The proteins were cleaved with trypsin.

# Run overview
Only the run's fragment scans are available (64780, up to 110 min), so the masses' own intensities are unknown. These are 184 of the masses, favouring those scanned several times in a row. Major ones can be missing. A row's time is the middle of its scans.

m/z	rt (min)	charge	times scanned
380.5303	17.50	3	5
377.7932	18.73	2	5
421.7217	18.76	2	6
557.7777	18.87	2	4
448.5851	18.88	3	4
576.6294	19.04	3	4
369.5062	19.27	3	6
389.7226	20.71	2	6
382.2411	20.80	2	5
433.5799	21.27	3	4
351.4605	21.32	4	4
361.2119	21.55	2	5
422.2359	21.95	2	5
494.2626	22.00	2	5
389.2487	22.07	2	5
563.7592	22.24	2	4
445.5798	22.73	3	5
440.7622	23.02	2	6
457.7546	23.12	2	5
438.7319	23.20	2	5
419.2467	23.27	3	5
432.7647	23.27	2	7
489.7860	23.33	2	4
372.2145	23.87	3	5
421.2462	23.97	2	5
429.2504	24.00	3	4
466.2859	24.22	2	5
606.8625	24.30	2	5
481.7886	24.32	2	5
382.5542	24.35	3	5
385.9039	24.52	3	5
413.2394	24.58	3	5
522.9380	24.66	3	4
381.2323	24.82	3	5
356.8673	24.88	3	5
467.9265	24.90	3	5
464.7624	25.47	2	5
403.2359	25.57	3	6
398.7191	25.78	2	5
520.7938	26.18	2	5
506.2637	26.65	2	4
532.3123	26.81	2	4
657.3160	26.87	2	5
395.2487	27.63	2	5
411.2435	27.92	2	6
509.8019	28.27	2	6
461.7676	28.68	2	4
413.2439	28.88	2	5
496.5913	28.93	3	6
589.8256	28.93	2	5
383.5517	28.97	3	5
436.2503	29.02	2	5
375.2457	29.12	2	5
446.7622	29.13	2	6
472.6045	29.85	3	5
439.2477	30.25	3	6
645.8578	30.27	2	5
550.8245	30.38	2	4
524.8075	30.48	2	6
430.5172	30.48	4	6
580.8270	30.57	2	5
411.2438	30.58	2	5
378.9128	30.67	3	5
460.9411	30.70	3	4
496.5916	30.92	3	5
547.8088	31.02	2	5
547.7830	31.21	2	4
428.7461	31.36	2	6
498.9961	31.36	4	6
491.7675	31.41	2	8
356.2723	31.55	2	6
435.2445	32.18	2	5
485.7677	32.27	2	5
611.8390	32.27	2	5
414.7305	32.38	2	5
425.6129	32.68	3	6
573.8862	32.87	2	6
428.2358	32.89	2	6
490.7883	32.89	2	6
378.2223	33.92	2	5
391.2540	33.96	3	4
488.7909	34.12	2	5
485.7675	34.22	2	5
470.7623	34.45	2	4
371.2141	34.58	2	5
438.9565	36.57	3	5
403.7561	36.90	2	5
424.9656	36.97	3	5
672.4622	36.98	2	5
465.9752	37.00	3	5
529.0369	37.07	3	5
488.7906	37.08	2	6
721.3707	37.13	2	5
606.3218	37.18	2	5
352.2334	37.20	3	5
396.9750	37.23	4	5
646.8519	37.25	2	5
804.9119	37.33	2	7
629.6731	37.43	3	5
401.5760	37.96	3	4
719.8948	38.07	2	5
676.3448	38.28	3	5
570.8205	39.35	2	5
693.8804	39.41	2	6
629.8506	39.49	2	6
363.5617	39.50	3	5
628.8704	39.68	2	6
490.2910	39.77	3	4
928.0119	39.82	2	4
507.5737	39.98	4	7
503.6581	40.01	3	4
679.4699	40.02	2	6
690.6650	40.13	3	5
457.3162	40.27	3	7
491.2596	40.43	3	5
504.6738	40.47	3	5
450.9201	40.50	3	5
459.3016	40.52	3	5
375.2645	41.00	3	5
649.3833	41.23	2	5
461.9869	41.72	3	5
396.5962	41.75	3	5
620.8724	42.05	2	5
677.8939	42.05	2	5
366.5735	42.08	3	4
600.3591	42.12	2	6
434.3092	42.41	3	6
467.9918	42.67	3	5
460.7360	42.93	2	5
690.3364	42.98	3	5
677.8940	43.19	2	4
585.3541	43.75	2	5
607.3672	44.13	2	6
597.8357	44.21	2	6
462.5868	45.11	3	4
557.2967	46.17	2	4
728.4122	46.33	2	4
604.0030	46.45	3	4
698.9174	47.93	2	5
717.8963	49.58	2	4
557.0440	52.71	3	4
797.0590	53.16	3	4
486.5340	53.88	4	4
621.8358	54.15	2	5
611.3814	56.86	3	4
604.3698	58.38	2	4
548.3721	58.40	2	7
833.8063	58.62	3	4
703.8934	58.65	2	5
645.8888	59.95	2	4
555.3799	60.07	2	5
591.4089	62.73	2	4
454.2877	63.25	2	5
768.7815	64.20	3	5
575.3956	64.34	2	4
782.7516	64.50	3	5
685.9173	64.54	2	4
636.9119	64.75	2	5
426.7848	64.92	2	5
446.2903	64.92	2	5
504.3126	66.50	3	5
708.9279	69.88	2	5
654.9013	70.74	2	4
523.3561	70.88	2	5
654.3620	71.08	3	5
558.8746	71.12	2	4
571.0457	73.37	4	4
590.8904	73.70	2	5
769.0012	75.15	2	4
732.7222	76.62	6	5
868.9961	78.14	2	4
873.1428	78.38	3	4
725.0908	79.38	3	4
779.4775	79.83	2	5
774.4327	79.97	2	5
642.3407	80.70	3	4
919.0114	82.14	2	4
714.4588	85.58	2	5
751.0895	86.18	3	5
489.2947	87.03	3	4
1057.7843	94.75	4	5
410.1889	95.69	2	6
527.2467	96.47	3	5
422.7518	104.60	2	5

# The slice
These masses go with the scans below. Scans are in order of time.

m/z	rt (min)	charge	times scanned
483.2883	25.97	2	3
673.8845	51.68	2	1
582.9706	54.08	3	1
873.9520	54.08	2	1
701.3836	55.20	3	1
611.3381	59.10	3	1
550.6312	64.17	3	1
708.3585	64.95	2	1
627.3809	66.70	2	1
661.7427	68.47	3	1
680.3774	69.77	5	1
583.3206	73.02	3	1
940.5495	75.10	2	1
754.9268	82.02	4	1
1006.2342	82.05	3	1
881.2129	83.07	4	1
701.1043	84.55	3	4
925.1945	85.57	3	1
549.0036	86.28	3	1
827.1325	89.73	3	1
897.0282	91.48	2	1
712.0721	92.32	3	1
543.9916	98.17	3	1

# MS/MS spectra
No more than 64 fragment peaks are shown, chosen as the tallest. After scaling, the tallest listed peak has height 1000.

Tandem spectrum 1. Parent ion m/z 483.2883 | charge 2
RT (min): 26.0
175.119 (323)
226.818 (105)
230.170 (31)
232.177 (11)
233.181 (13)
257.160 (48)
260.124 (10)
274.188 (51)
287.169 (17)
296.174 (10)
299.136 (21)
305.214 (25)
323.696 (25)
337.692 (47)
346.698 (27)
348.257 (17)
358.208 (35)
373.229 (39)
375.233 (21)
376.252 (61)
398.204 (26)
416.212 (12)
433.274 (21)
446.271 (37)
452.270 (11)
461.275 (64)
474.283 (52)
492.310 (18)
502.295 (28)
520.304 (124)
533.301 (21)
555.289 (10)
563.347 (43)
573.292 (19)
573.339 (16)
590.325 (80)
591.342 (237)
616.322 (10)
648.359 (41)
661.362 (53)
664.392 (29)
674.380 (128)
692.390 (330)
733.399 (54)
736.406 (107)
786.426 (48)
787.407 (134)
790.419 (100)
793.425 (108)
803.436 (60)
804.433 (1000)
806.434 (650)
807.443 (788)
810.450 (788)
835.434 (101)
Plausible peptides:
#1 (tmtpro)-AGSATVR	fairly high, 90%
Peak identities: [(175.119, "y1"), (274.188, "y2"), (375.233, "y3"), (446.271, "y4"), (533.301, "y5"), (590.325, "y6"), (376.252, "b1"), (433.274, "b2"), (520.304, "b3"), (591.342, "b4"), (692.390, "b5"), (257.160, "y2-NH3"), (358.208, "y3-NH3"), (502.295, "b3-H2O"), (674.380, "b5-H2O"), (348.257, "a1"), (492.310, "a3"), (563.347, "a4"), (664.392, "a5"), (474.283, "prec-H2O++"), (260.124, "internal-SAT"), (305.214, "intact tag")]

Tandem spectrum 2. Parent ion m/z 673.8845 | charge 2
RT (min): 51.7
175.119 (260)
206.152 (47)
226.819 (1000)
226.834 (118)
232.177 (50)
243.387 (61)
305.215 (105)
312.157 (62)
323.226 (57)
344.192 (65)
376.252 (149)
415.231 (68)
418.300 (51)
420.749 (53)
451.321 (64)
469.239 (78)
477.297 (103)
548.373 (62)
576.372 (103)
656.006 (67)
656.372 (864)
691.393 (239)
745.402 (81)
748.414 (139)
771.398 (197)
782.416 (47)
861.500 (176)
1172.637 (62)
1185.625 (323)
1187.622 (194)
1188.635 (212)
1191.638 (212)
Plausible peptides:
#1 (tmtpro)-ATVN(deam)GLPVDR	high, 99%
Peak identities: [(175.119, "y1"), (656.372, "y6"), (771.398, "y7"), (376.252, "b1"), (477.297, "b2"), (576.372, "b3"), (691.393, "b4"), (748.414, "b5"), (861.500, "b6"), (1172.637, "b9"), (469.239, "y4-NH3"), (548.373, "a3"), (312.157, "internal-PVD"), (305.215, "intact tag")]

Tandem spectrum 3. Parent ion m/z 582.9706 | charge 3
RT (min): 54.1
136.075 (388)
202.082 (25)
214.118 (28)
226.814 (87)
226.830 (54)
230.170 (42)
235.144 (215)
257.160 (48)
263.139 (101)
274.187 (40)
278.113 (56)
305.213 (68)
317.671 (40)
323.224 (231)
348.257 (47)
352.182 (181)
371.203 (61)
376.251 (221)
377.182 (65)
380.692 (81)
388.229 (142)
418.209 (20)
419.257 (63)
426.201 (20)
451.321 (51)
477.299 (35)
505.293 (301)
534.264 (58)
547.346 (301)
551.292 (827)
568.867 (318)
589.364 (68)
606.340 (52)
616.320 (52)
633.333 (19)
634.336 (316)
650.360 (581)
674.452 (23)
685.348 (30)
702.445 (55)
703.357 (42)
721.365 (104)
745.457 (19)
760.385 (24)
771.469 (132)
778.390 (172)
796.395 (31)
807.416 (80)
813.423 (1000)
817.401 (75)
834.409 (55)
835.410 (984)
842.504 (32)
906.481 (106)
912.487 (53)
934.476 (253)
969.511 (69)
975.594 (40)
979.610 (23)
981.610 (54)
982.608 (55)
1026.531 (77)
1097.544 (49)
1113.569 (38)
Plausible peptides:
#1 (tmtpro)-AEESGGVYVYNVR	high, 99%
Peak identities: [(274.187, "y2"), (388.229, "y3"), (551.292, "y4"), (650.360, "y5"), (813.423, "y6"), (912.487, "y7"), (969.511, "y8"), (1026.531, "y9"), (1113.569, "y10"), (376.251, "b1"), (505.293, "b2"), (634.336, "b3"), (721.365, "b4"), (778.390, "b5"), (835.410, "b6"), (934.476, "b7"), (1097.544, "b8"), (257.160, "y2-NH3"), (371.203, "y3-NH3"), (534.264, "y4-NH3"), (633.333, "y5-NH3"), (796.395, "y6-NH3"), (616.320, "b3-H2O"), (703.357, "b4-H2O"), (760.385, "b5-H2O"), (817.401, "b6-H2O"), (348.257, "a1"), (477.299, "a2"), (606.340, "a3"), (807.416, "a6"), (906.481, "a7"), (202.082, "internal-SGG"), (214.118, "internal-NV"), (235.144, "internal-VY-CO"), (263.139, "internal-VY"), (278.113, "internal-YN"), (377.182, "internal-VYN"), (426.201, "internal-YVY"), (136.075, "Y immonium"), (305.213, "intact tag")]

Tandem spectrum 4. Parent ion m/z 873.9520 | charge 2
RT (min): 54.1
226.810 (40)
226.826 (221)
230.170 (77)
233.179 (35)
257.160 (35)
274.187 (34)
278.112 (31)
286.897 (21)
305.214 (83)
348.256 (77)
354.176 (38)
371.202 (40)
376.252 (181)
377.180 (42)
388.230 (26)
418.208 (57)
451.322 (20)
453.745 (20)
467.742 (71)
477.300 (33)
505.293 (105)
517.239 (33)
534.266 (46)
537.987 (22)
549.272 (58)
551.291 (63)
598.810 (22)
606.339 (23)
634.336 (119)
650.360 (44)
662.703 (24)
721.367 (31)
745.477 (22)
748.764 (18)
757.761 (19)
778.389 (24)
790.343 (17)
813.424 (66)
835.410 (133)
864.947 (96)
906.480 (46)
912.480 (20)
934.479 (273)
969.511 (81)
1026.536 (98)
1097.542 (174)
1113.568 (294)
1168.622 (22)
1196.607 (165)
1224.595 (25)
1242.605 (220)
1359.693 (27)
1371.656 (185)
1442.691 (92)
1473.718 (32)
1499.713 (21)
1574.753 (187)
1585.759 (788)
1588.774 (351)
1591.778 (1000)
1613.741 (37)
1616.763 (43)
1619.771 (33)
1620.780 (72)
Same neutral mass as scan 3, in a different charge state and at about the same time. Shared peaks include scan 3's y2, y3, y4, y5, y6, y8, y9 and y10.
Plausible peptides:
#1 (tmtpro)-AEESGGVYVYNVR	high, 99%
Peak identities: [(274.187, "y2"), (388.230, "y3"), (551.291, "y4"), (650.360, "y5"), (813.424, "y6"), (969.511, "y8"), (1026.536, "y9"), (1113.568, "y10"), (1242.605, "y11"), (1371.656, "y12"), (376.252, "b1"), (505.293, "b2"), (634.336, "b3"), (721.367, "b4"), (778.389, "b5"), (835.410, "b6"), (934.479, "b7"), (1097.542, "b8"), (1196.607, "b9"), (1473.718, "b11"), (257.160, "y2-NH3"), (371.202, "y3-NH3"), (534.266, "y4-NH3"), (1224.595, "y11-H2O"), (348.256, "a1"), (477.300, "a2"), (606.339, "a3"), (906.480, "a7"), (1168.622, "a9"), (864.947, "prec-H2O++"), (278.112, "internal-YN"), (377.180, "internal-VYN"), (305.214, "intact tag")]

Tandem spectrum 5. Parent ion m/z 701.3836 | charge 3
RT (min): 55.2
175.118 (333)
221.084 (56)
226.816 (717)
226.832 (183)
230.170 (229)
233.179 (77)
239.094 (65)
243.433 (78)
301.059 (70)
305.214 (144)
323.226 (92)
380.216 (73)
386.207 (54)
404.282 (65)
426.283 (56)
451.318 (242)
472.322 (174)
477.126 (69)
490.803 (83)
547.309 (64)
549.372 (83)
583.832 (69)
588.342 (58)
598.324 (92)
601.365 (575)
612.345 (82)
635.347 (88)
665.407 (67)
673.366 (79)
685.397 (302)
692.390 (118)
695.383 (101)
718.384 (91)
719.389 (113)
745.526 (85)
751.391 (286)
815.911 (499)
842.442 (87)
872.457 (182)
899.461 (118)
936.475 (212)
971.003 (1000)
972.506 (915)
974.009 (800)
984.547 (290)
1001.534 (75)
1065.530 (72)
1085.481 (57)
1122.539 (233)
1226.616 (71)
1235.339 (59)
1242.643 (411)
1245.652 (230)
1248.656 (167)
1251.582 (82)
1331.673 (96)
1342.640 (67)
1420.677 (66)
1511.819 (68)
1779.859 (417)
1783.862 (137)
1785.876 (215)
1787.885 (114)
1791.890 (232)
Plausible peptides:
#1 (tmtpro)-NK(tmtpro)EGEGYDEILAR	high, 99%
Peak identities: [(175.118, "y1"), (472.322, "y4"), (601.365, "y5"), (936.475, "y8"), (1122.539, "y10"), (1251.582, "y11"), (842.442, "y12++"), (426.283, "b2++"), (490.803, "b3++"), (583.832, "b5++"), (612.345, "b6++"), (751.391, "b8++"), (815.911, "b9++"), (872.457, "b10++"), (695.383, "prec-H2O+++"), (305.214, "intact tag")]

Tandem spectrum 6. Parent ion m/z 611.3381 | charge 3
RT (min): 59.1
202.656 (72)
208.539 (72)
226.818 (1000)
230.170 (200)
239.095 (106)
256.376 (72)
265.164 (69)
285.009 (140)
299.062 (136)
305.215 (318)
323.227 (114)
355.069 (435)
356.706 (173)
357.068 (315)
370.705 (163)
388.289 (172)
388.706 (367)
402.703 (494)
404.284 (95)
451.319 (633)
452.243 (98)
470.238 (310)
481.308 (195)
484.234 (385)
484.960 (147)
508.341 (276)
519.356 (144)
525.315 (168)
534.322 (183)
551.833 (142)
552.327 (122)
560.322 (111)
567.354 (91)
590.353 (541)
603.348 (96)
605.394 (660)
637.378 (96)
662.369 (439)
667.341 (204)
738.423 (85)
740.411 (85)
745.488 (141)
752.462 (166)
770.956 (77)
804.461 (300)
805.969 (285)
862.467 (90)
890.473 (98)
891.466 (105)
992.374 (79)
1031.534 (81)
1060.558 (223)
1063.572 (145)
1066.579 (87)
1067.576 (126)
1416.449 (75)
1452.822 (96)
Plausible peptides:
#1 (tmtpro)-M(ox)NTHYLFPGK(tmtpro)	high, 99%
Peak identities: [(451.319, "y1"), (508.341, "y2"), (605.394, "y3"), (752.462, "y4"), (667.341, "b3"), (402.703, "b4++"), (484.234, "b5++"), (305.215, "intact tag")]

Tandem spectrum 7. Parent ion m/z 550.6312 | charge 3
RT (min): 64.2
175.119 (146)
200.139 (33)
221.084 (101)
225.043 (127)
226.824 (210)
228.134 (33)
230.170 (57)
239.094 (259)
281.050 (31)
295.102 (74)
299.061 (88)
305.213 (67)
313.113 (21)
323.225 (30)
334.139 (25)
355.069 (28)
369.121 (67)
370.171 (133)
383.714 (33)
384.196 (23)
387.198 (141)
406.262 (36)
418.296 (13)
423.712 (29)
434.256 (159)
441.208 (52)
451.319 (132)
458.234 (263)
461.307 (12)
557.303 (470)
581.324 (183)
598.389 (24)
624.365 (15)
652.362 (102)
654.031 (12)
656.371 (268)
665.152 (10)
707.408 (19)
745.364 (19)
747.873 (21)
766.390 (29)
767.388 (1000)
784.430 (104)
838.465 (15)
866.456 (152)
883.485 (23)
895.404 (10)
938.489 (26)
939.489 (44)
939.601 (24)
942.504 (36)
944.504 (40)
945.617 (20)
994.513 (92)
Plausible peptides:
#1 (tmtpro)-EFADVQVVAPDR	high, 99%
Peak identities: [(175.119, "y1"), (387.198, "y3"), (458.234, "y4"), (557.303, "y5"), (656.371, "y6"), (784.430, "y7"), (434.256, "b1"), (581.324, "b2"), (652.362, "b3"), (767.388, "b4"), (866.456, "b5"), (994.513, "b6"), (370.171, "y3-NH3"), (441.208, "y4-NH3"), (383.714, "y7-H2O++"), (406.262, "a1"), (624.365, "a3"), (838.465, "a5"), (200.139, "internal-VQ-CO"), (228.134, "internal-VQ"), (334.139, "internal-FAD"), (305.213, "intact tag")]

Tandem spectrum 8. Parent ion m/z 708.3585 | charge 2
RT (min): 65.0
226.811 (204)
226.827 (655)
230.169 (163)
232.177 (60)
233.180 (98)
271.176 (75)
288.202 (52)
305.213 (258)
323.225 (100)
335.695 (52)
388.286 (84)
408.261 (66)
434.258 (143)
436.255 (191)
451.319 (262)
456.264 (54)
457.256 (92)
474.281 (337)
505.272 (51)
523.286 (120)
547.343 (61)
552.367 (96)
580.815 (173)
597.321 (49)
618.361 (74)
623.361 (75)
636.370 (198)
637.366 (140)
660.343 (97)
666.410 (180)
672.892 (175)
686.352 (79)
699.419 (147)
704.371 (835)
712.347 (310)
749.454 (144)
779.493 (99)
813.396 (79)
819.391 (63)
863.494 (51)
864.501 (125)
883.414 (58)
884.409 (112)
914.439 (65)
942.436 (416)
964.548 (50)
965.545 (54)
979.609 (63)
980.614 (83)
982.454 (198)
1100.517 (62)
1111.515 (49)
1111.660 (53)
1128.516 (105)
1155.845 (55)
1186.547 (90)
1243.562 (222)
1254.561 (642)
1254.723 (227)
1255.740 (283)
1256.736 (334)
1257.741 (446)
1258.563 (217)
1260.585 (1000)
Plausible peptides:
#1 (tmtpro)-EYDTEWLR	high, 99%
Peak identities: [(288.202, "y2"), (474.281, "y3"), (704.371, "y5"), (819.391, "y6"), (982.454, "y7"), (434.258, "b1"), (597.321, "b2"), (712.347, "b3"), (813.396, "b4"), (942.436, "b5"), (1128.516, "b6"), (271.176, "y2-NH3"), (457.256, "y3-NH3"), (686.352, "y5-H2O"), (914.439, "a5"), (1100.517, "a6"), (305.213, "intact tag")]
Probable co-eluting peptide: (tmtpro)-MSLINTK(tmtpro) (2+), giving y1 451.319, b2 523.286, y2 552.367, b3 636.370, y3 666.410, b4 749.454, y4 779.493, b5 863.494, b6 964.548, y6 979.609

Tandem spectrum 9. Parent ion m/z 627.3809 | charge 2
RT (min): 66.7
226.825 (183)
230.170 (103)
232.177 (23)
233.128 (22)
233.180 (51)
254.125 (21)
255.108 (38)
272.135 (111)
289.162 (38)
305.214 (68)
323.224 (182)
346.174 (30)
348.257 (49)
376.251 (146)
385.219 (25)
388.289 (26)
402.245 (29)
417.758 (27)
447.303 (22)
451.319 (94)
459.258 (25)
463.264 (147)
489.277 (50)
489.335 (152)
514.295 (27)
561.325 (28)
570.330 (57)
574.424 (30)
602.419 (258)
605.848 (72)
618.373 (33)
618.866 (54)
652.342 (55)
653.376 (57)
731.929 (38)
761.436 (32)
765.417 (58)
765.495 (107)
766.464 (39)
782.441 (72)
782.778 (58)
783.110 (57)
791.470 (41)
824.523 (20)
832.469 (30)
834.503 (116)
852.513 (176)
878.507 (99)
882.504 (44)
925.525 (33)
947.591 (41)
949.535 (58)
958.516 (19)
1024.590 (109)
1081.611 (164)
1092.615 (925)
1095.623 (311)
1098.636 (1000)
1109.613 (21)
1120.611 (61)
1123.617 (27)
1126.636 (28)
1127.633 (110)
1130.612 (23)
Plausible peptides:
#1 (tmtpro)-ALLYSINR	high, 99%
Peak identities: [(289.162, "y2"), (402.245, "y3"), (489.277, "y4"), (652.342, "y5"), (765.417, "y6"), (878.507, "y7"), (376.251, "b1"), (489.335, "b2"), (602.419, "b3"), (852.513, "b5"), (272.135, "y2-NH3"), (385.219, "y3-NH3"), (834.503, "b5-H2O"), (947.591, "b6-H2O"), (348.257, "a1"), (574.424, "a3"), (824.523, "a5"), (618.373, "prec-H2O++"), (618.866, "prec-NH3++"), (305.214, "intact tag")]
Probable co-eluting peptide: (tmtpro)-VVEEAPAPGITPELR (3+), giving y4 514.295, b4 761.436, b5 832.469, y8 882.504

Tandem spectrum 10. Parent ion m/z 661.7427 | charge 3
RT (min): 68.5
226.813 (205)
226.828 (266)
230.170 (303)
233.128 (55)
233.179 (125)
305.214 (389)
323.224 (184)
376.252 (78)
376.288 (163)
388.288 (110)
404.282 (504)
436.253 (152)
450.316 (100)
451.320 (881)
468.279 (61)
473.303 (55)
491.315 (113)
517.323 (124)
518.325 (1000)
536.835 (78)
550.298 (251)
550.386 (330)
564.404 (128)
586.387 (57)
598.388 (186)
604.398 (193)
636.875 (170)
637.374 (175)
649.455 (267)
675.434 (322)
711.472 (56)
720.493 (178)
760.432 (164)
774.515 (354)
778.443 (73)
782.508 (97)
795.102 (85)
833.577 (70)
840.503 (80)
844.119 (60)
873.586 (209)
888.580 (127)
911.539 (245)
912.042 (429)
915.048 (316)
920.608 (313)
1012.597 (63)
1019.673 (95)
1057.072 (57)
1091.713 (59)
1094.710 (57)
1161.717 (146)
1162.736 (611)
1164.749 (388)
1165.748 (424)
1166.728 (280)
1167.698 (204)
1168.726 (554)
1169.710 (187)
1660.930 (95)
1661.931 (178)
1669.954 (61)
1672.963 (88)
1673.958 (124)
Plausible peptides:
#1 (tmtpro)-YK(tmtpro)ATEALFK(tmtpro)	fairly high, 90%
Peak identities: [(451.320, "y1"), (598.388, "y2"), (711.472, "y3"), (782.508, "y4"), (1012.597, "y6"), (468.279, "b1"), (536.835, "b4++"), (636.875, "b6++"), (305.214, "intact tag"), (637.374, "b6++ 13C")]
Probable co-eluting peptide: (tmtpro)-VSLAVVK(tmtpro) (2+), giving b2 491.315, y2 550.386, b3 604.398, y3 649.455, b4 675.434, y4 720.493, y5 833.577, y6 920.608

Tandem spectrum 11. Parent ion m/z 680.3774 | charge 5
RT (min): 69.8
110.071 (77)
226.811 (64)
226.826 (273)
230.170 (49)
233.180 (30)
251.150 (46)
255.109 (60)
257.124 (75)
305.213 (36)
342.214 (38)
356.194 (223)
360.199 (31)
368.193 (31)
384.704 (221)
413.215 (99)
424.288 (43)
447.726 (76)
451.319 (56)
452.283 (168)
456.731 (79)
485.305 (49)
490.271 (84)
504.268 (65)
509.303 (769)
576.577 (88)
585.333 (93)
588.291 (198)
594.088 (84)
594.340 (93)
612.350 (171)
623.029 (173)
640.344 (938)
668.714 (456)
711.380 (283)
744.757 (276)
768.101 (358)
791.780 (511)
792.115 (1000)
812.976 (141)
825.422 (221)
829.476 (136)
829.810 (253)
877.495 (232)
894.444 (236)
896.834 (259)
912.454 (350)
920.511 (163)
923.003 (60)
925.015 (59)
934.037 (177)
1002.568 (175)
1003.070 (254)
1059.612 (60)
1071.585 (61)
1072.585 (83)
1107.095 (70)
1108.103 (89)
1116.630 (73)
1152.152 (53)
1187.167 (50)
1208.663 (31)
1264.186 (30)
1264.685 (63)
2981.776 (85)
Plausible peptides:
#1 (tmtpro)-FGMAGGSIAANIHLEGDK(tmtpro)K(tmtpro)PMQGR	high, 99%
Peak identities: [(360.199, "y3"), (588.291, "y5"), (812.976, "y9++"), (877.495, "y10++"), (585.333, "y10+++"), (934.037, "y11++"), (623.029, "y11+++"), (1002.568, "y12++"), (668.714, "y12+++"), (768.101, "y15+++"), (1187.167, "y16++"), (791.780, "y16+++"), (829.476, "y17+++"), (452.283, "b1"), (509.303, "b2"), (640.344, "b3"), (711.380, "b4"), (825.422, "b6"), (912.454, "b7"), (894.444, "b7-H2O"), (424.288, "a1"), (612.350, "a3"), (251.150, "internal-IH"), (257.124, "internal-AAN"), (110.071, "H immonium"), (305.213, "intact tag"), (792.115, "y16+++ 13C"), (829.810, "y17+++ 13C"), (1003.070, "y12++ 13C")]

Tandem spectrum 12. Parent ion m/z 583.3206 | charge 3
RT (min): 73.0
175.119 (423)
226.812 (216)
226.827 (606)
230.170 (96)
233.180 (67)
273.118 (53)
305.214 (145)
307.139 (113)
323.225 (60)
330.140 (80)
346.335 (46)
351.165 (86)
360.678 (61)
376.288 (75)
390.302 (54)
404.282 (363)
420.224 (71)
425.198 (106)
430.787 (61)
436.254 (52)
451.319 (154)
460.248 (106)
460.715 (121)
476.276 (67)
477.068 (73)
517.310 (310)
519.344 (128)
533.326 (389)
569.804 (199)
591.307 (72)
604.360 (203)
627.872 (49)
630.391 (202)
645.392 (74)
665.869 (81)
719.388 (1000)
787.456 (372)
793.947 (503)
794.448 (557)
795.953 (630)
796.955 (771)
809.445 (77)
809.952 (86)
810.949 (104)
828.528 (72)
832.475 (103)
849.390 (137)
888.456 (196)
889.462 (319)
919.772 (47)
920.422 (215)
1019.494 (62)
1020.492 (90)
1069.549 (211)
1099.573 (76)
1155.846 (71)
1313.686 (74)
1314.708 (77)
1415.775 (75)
Plausible peptides:
#1 (tmtpro)-NGDEEAVVLGAITR	fairly high, 90%
Peak identities: [(175.119, "y1"), (517.310, "y5"), (630.391, "y6"), (828.528, "y8"), (476.276, "b2"), (591.307, "b3"), (849.390, "b5"), (920.422, "b6"), (1019.494, "b7"), (305.214, "intact tag")]

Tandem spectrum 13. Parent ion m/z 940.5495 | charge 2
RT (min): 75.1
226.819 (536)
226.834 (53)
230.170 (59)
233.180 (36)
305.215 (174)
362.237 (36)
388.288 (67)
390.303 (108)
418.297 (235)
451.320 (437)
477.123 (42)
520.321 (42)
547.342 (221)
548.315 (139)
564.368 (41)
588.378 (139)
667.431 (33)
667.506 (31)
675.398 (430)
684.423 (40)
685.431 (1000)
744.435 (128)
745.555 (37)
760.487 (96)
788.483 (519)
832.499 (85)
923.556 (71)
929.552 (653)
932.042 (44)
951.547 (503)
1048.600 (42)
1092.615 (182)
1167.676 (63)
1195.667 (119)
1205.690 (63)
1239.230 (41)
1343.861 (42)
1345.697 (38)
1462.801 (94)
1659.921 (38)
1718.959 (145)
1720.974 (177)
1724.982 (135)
Plausible peptides:
#1 (tmtpro)-IEQLYPFPHK(tmtpro)	high, 99%
Peak identities: [(451.320, "y1"), (588.378, "y2"), (685.431, "y3"), (832.499, "y4"), (929.552, "y5"), (1092.615, "y6"), (1205.690, "y7"), (1462.801, "y9"), (418.297, "b1"), (547.342, "b2"), (675.398, "b3"), (788.483, "b4"), (951.547, "b5"), (1048.600, "b6"), (1195.667, "b7"), (390.303, "a1"), (760.487, "a4"), (923.556, "a5"), (1167.676, "a7"), (932.042, "prec-NH3++"), (305.215, "intact tag")]

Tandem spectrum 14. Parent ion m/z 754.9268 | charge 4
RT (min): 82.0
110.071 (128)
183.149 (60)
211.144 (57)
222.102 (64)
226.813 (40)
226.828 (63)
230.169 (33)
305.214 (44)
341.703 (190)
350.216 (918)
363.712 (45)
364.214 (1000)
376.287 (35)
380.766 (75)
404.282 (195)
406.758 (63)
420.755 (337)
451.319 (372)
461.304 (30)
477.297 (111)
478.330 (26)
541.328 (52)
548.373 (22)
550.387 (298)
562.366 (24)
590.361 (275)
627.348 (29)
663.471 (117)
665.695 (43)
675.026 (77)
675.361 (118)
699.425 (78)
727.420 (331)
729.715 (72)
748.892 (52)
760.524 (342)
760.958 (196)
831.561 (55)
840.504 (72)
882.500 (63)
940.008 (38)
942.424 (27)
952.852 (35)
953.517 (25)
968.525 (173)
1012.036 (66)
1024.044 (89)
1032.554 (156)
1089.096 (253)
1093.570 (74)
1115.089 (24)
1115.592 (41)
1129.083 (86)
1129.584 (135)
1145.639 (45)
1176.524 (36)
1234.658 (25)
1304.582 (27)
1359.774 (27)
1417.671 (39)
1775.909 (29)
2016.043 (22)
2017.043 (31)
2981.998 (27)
Plausible peptides:
#1 (tmtpro)-VWHILQGDQDLREQYAPLVK(tmtpro)	high, 99%
Peak identities: [(451.319, "y1"), (550.387, "y2"), (663.471, "y3"), (760.524, "y4"), (380.766, "y4++"), (831.561, "y5"), (760.958, "y10++"), (882.500, "y12++"), (940.008, "y13++"), (968.525, "y14++"), (1032.554, "y15++"), (1089.096, "y16++"), (1145.639, "y17++"), (404.282, "b1"), (590.361, "b2"), (727.420, "b3"), (364.214, "b3++"), (840.504, "b4"), (420.755, "b4++"), (477.297, "b5++"), (541.328, "b6++"), (627.348, "b8++"), (748.892, "b10++"), (1012.036, "b14++"), (675.026, "b14+++"), (1093.570, "b15++"), (1129.083, "b16++"), (1024.044, "y15-NH3++"), (376.287, "a1"), (562.366, "a2"), (699.425, "a3"), (183.149, "internal-PL-CO"), (211.144, "internal-PL"), (110.071, "H immonium"), (305.214, "intact tag"), (675.361, "b14+++ 13C"), (1129.584, "b16++ 13C")]

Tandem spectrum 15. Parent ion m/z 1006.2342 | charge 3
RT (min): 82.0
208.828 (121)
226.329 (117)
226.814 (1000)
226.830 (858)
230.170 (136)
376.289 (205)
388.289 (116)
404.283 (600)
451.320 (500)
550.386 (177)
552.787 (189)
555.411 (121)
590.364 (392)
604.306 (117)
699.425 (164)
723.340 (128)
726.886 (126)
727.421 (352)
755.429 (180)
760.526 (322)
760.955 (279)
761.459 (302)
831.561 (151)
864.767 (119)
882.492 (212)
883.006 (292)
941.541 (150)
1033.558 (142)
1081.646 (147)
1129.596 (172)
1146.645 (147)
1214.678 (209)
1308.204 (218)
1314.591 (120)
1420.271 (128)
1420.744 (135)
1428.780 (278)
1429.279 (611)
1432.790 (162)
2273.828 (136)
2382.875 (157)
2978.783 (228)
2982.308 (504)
The same neutral mass as scan 14, at another charge and at about the same time. Shared peaks include scan 14's b1, b2, b3, y1, y2, y4, y5 and y10++.
Plausible peptides:
#1 (tmtpro)-VWHILQGDQDLREQYAPLVK(tmtpro)	high, 99%
Peak identities: [(451.320, "y1"), (550.386, "y2"), (760.526, "y4"), (831.561, "y5"), (760.955, "y10++"), (404.283, "b1"), (590.364, "b2"), (727.421, "b3"), (1081.646, "b6"), (376.289, "a1"), (699.425, "a3"), (761.459, "y10++ 13C")]

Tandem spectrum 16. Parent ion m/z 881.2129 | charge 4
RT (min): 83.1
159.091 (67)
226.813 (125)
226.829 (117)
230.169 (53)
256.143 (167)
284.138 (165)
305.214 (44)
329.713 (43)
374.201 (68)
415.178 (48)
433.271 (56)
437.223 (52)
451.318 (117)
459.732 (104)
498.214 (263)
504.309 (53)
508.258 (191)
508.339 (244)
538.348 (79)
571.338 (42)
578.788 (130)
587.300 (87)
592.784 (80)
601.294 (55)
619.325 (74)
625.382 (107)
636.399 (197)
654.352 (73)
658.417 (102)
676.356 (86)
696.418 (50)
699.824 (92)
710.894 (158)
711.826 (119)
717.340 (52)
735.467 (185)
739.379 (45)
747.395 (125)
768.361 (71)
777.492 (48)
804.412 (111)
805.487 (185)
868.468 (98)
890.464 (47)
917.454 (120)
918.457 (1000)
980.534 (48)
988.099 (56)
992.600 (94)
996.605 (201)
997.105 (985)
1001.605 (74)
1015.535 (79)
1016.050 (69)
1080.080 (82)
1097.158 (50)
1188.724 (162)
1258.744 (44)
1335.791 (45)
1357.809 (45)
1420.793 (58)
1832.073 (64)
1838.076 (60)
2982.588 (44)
Plausible peptides: unidentified
Several fragments fit a peptide of similar m/z: (tmtpro)-QADGAGNPWMTVPQK(tmtpro)FPVGTVVQGK(tmtpro) (4+), giving y1 451.318, b2 504.309, y2 508.339, y3 636.399, b4 676.356, y4 735.467, b5 747.395, b6 804.412, b7 918.457, y7 992.600, y9 1188.724, y10 1335.791

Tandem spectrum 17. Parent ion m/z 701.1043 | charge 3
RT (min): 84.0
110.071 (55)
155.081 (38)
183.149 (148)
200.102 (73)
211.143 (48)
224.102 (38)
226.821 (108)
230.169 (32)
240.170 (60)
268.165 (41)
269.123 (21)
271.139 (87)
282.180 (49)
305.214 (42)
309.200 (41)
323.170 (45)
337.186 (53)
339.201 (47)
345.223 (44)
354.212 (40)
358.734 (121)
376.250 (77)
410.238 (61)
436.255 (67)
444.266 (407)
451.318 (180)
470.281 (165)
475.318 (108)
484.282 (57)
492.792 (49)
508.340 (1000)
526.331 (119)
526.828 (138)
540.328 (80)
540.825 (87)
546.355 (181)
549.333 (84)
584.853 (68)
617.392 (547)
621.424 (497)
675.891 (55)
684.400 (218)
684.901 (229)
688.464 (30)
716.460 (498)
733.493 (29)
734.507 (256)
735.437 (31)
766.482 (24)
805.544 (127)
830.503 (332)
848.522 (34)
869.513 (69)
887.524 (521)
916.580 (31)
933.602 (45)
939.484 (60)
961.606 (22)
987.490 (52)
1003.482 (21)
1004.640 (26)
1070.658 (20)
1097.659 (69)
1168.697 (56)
Plausible peptides:
#1 (tmtpro)-AVAAVNGPIAQALIGK(tmtpro)	low, 50%
#2 (tmtpro)-AVAAVNGPIAQAILGK(tmtpro)	low, 50%
These differ only by I and L, which have the same mass.
Peak identities (first sequence): [(451.318, "y1"), (508.340, "y2"), (621.424, "y3"), (734.507, "y4"), (805.544, "y5"), (933.602, "y6"), (1004.640, "y7"), (376.250, "b1"), (475.318, "b2"), (546.355, "b3"), (617.392, "b4"), (716.460, "b5"), (830.503, "b6"), (887.524, "b7"), (1097.659, "b9"), (1168.697, "b10"), (916.580, "y6-NH3"), (869.513, "b7-H2O"), (688.464, "a5"), (155.081, "internal-GP"), (183.149, "internal-PI-CO"), (200.102, "internal-AQ"), (211.143, "internal-PI"), (268.165, "internal-GPI"), (269.123, "internal-NGP"), (271.139, "internal-VNG"), (282.180, "internal-PIA"), (339.201, "internal-GPIA"), (410.238, "internal-PIAQ"), (305.214, "intact tag")]
Probable co-eluting peptide: (tmtpro)-MVVTLIHPIAM(ox)DDGLR (3+), giving y3 345.223, b4 735.437, b5 848.522, b6 961.606, y9 1003.482

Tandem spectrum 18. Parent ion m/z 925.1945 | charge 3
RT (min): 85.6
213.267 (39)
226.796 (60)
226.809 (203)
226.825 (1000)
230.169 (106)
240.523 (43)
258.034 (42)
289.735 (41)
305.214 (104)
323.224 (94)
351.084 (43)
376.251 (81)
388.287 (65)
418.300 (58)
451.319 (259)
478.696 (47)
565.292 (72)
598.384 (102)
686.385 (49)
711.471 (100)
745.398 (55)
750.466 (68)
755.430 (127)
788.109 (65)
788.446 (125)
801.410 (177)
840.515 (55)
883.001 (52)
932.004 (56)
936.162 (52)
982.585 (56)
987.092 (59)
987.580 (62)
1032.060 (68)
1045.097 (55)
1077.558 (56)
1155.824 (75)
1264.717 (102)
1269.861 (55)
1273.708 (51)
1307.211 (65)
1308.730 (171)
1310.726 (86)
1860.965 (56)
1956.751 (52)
Plausible peptides:
#1 (tmtpro)-AFYDYLK(tmtpro)GPQAAEIFK(tmtpro)	high, 99%
Peak identities: [(451.319, "y1"), (598.384, "y2"), (711.471, "y3"), (840.515, "y4"), (982.585, "y6"), (1264.717, "y9"), (987.092, "y12++"), (376.251, "b1"), (686.385, "b3"), (801.410, "b4"), (1077.558, "b6"), (755.430, "b7++"), (932.004, "b11++"), (1032.060, "b13++"), (305.214, "intact tag")]

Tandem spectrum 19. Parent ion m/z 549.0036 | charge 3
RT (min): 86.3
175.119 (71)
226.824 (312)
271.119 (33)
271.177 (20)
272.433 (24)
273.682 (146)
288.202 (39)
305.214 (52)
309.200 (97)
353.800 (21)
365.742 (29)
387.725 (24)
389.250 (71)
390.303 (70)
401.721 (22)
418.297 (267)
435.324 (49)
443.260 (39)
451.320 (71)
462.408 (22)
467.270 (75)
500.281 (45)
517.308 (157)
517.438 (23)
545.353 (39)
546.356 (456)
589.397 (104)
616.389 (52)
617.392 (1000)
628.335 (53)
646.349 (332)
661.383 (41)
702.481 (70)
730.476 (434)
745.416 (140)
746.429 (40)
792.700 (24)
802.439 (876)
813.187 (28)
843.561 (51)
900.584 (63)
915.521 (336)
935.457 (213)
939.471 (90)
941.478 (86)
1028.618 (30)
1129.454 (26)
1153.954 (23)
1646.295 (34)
Plausible peptides:
#1 (tmtpro)-LQALLGVEQTIR	high, 99%
Peak identities: [(175.119, "y1"), (288.202, "y2"), (389.250, "y3"), (517.308, "y4"), (646.349, "y5"), (745.416, "y6"), (802.439, "y7"), (401.721, "y7++"), (915.521, "y8"), (418.297, "b1"), (546.356, "b2"), (617.392, "b3"), (730.476, "b4"), (843.561, "b5"), (900.584, "b6"), (271.177, "y2-NH3"), (500.281, "y4-NH3"), (628.335, "y5-H2O"), (390.303, "a1"), (589.397, "a3"), (702.481, "a4"), (305.214, "intact tag")]

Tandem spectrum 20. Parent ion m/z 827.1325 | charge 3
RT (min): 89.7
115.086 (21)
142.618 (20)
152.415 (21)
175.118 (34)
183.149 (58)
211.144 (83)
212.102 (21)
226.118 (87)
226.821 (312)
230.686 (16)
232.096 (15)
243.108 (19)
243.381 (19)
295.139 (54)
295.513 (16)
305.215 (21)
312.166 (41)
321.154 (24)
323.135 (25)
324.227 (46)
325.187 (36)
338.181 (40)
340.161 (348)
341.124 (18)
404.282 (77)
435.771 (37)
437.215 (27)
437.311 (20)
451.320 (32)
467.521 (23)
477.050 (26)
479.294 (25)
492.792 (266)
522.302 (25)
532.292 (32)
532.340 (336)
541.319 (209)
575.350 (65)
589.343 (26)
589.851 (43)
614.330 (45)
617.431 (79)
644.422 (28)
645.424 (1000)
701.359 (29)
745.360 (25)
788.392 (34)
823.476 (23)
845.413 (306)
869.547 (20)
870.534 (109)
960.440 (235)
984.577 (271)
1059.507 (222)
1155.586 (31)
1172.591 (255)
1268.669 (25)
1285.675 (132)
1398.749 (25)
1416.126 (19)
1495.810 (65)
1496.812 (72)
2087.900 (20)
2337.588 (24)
Plausible peptides:
#1 (tmtpro)-VQIPQNPLILVDGSSYLYR	high, 99%
Peak identities: [(175.118, "y1"), (338.181, "y2"), (614.330, "y4"), (701.359, "y5"), (788.392, "y6"), (845.413, "y7"), (960.440, "y8"), (1059.507, "y9"), (1172.591, "y10"), (1285.675, "y11"), (1398.749, "y12"), (1495.810, "y13"), (404.282, "b1"), (532.340, "b2"), (645.424, "b3"), (870.534, "b5"), (984.577, "b6"), (321.154, "y2-NH3"), (617.431, "a3"), (183.149, "internal-IP-CO"), (211.144, "internal-IP"), (212.102, "internal-NP"), (226.118, "internal-PQ"), (243.108, "internal-QN"), (324.227, "internal-PLI"), (325.187, "internal-NPL"), (340.161, "internal-PQN"), (437.215, "internal-PQNP"), (437.311, "internal-PLIL"), (305.215, "intact tag"), (1496.812, "y13 13C")]

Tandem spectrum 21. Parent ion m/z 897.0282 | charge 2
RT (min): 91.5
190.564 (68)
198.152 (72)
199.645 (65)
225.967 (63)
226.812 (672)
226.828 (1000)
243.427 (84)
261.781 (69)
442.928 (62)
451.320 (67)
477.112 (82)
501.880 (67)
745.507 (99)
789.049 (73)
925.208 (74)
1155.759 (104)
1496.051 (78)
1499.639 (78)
Plausible peptides: none found

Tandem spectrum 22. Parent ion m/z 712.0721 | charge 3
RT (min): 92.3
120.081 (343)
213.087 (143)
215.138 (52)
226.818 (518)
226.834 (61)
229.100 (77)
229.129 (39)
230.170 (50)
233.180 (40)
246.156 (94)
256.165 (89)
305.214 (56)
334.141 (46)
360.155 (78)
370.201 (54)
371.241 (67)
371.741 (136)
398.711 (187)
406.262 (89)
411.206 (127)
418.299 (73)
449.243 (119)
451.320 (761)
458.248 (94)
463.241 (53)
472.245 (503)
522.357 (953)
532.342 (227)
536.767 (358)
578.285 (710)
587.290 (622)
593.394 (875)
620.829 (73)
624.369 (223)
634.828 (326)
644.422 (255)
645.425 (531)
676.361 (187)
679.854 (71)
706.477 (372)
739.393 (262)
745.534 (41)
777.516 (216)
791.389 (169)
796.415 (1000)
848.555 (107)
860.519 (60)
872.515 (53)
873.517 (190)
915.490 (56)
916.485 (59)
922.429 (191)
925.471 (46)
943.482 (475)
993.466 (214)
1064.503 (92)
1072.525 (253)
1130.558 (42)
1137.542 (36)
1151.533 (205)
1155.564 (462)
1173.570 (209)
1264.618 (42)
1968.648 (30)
Plausible peptides:
#1 (tmtpro)-TFAN(deam)GFETLAALAAK(tmtpro)	high, 99%
Peak identities: [(451.320, "y1"), (522.357, "y2"), (593.394, "y3"), (706.477, "y4"), (777.516, "y5"), (848.555, "y6"), (406.262, "b1"), (624.369, "b3"), (739.393, "b4"), (796.415, "b5"), (943.482, "b6"), (1072.525, "b7"), (1173.570, "b8"), (925.471, "b6-H2O"), (1155.564, "b8-H2O"), (915.490, "a6"), (215.138, "internal-TL"), (256.165, "internal-LAA"), (334.141, "internal-FAN(deam)"), (120.081, "F immonium"), (305.214, "intact tag"), (916.485, "a6 13C")]

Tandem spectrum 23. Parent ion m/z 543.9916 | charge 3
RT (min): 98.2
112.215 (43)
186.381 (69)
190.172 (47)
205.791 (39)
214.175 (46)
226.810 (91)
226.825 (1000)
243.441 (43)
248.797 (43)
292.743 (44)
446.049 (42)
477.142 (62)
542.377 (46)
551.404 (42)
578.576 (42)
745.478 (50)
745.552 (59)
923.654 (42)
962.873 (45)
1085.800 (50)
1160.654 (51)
Plausible peptides: no confident match

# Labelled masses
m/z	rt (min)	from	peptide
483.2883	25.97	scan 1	(tmtpro)-AGSATVR
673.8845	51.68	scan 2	(tmtpro)-ATVN(deam)GLPVDR
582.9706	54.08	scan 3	(tmtpro)-AEESGGVYVYNVR
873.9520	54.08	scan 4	(tmtpro)-AEESGGVYVYNVR
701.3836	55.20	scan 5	(tmtpro)-NK(tmtpro)EGEGYDEILAR
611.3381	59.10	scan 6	(tmtpro)-M(ox)NTHYLFPGK(tmtpro)
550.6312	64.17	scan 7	(tmtpro)-EFADVQVVAPDR
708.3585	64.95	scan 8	(tmtpro)-EYDTEWLR
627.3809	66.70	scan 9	(tmtpro)-ALLYSINR
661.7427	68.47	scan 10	(tmtpro)-YK(tmtpro)ATEALFK(tmtpro)
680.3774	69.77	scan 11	(tmtpro)-FGMAGGSIAANIHLEGDK(tmtpro)K(tmtpro)PMQGR
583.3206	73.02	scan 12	(tmtpro)-NGDEEAVVLGAITR
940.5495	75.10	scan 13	(tmtpro)-IEQLYPFPHK(tmtpro)
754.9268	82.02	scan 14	(tmtpro)-VWHILQGDQDLREQYAPLVK(tmtpro)
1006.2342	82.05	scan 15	(tmtpro)-VWHILQGDQDLREQYAPLVK(tmtpro)
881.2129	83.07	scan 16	no label
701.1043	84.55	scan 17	(tmtpro)-AVAAVNGPIAQALIGK(tmtpro) (I or L uncertain)
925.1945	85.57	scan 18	(tmtpro)-AFYDYLK(tmtpro)GPQAAEIFK(tmtpro)
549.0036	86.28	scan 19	(tmtpro)-LQALLGVEQTIR
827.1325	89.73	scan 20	(tmtpro)-VQIPQNPLILVDGSSYLYR
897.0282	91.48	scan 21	no label
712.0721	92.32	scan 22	(tmtpro)-TFAN(deam)GFETLAALAAK(tmtpro)
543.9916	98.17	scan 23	no label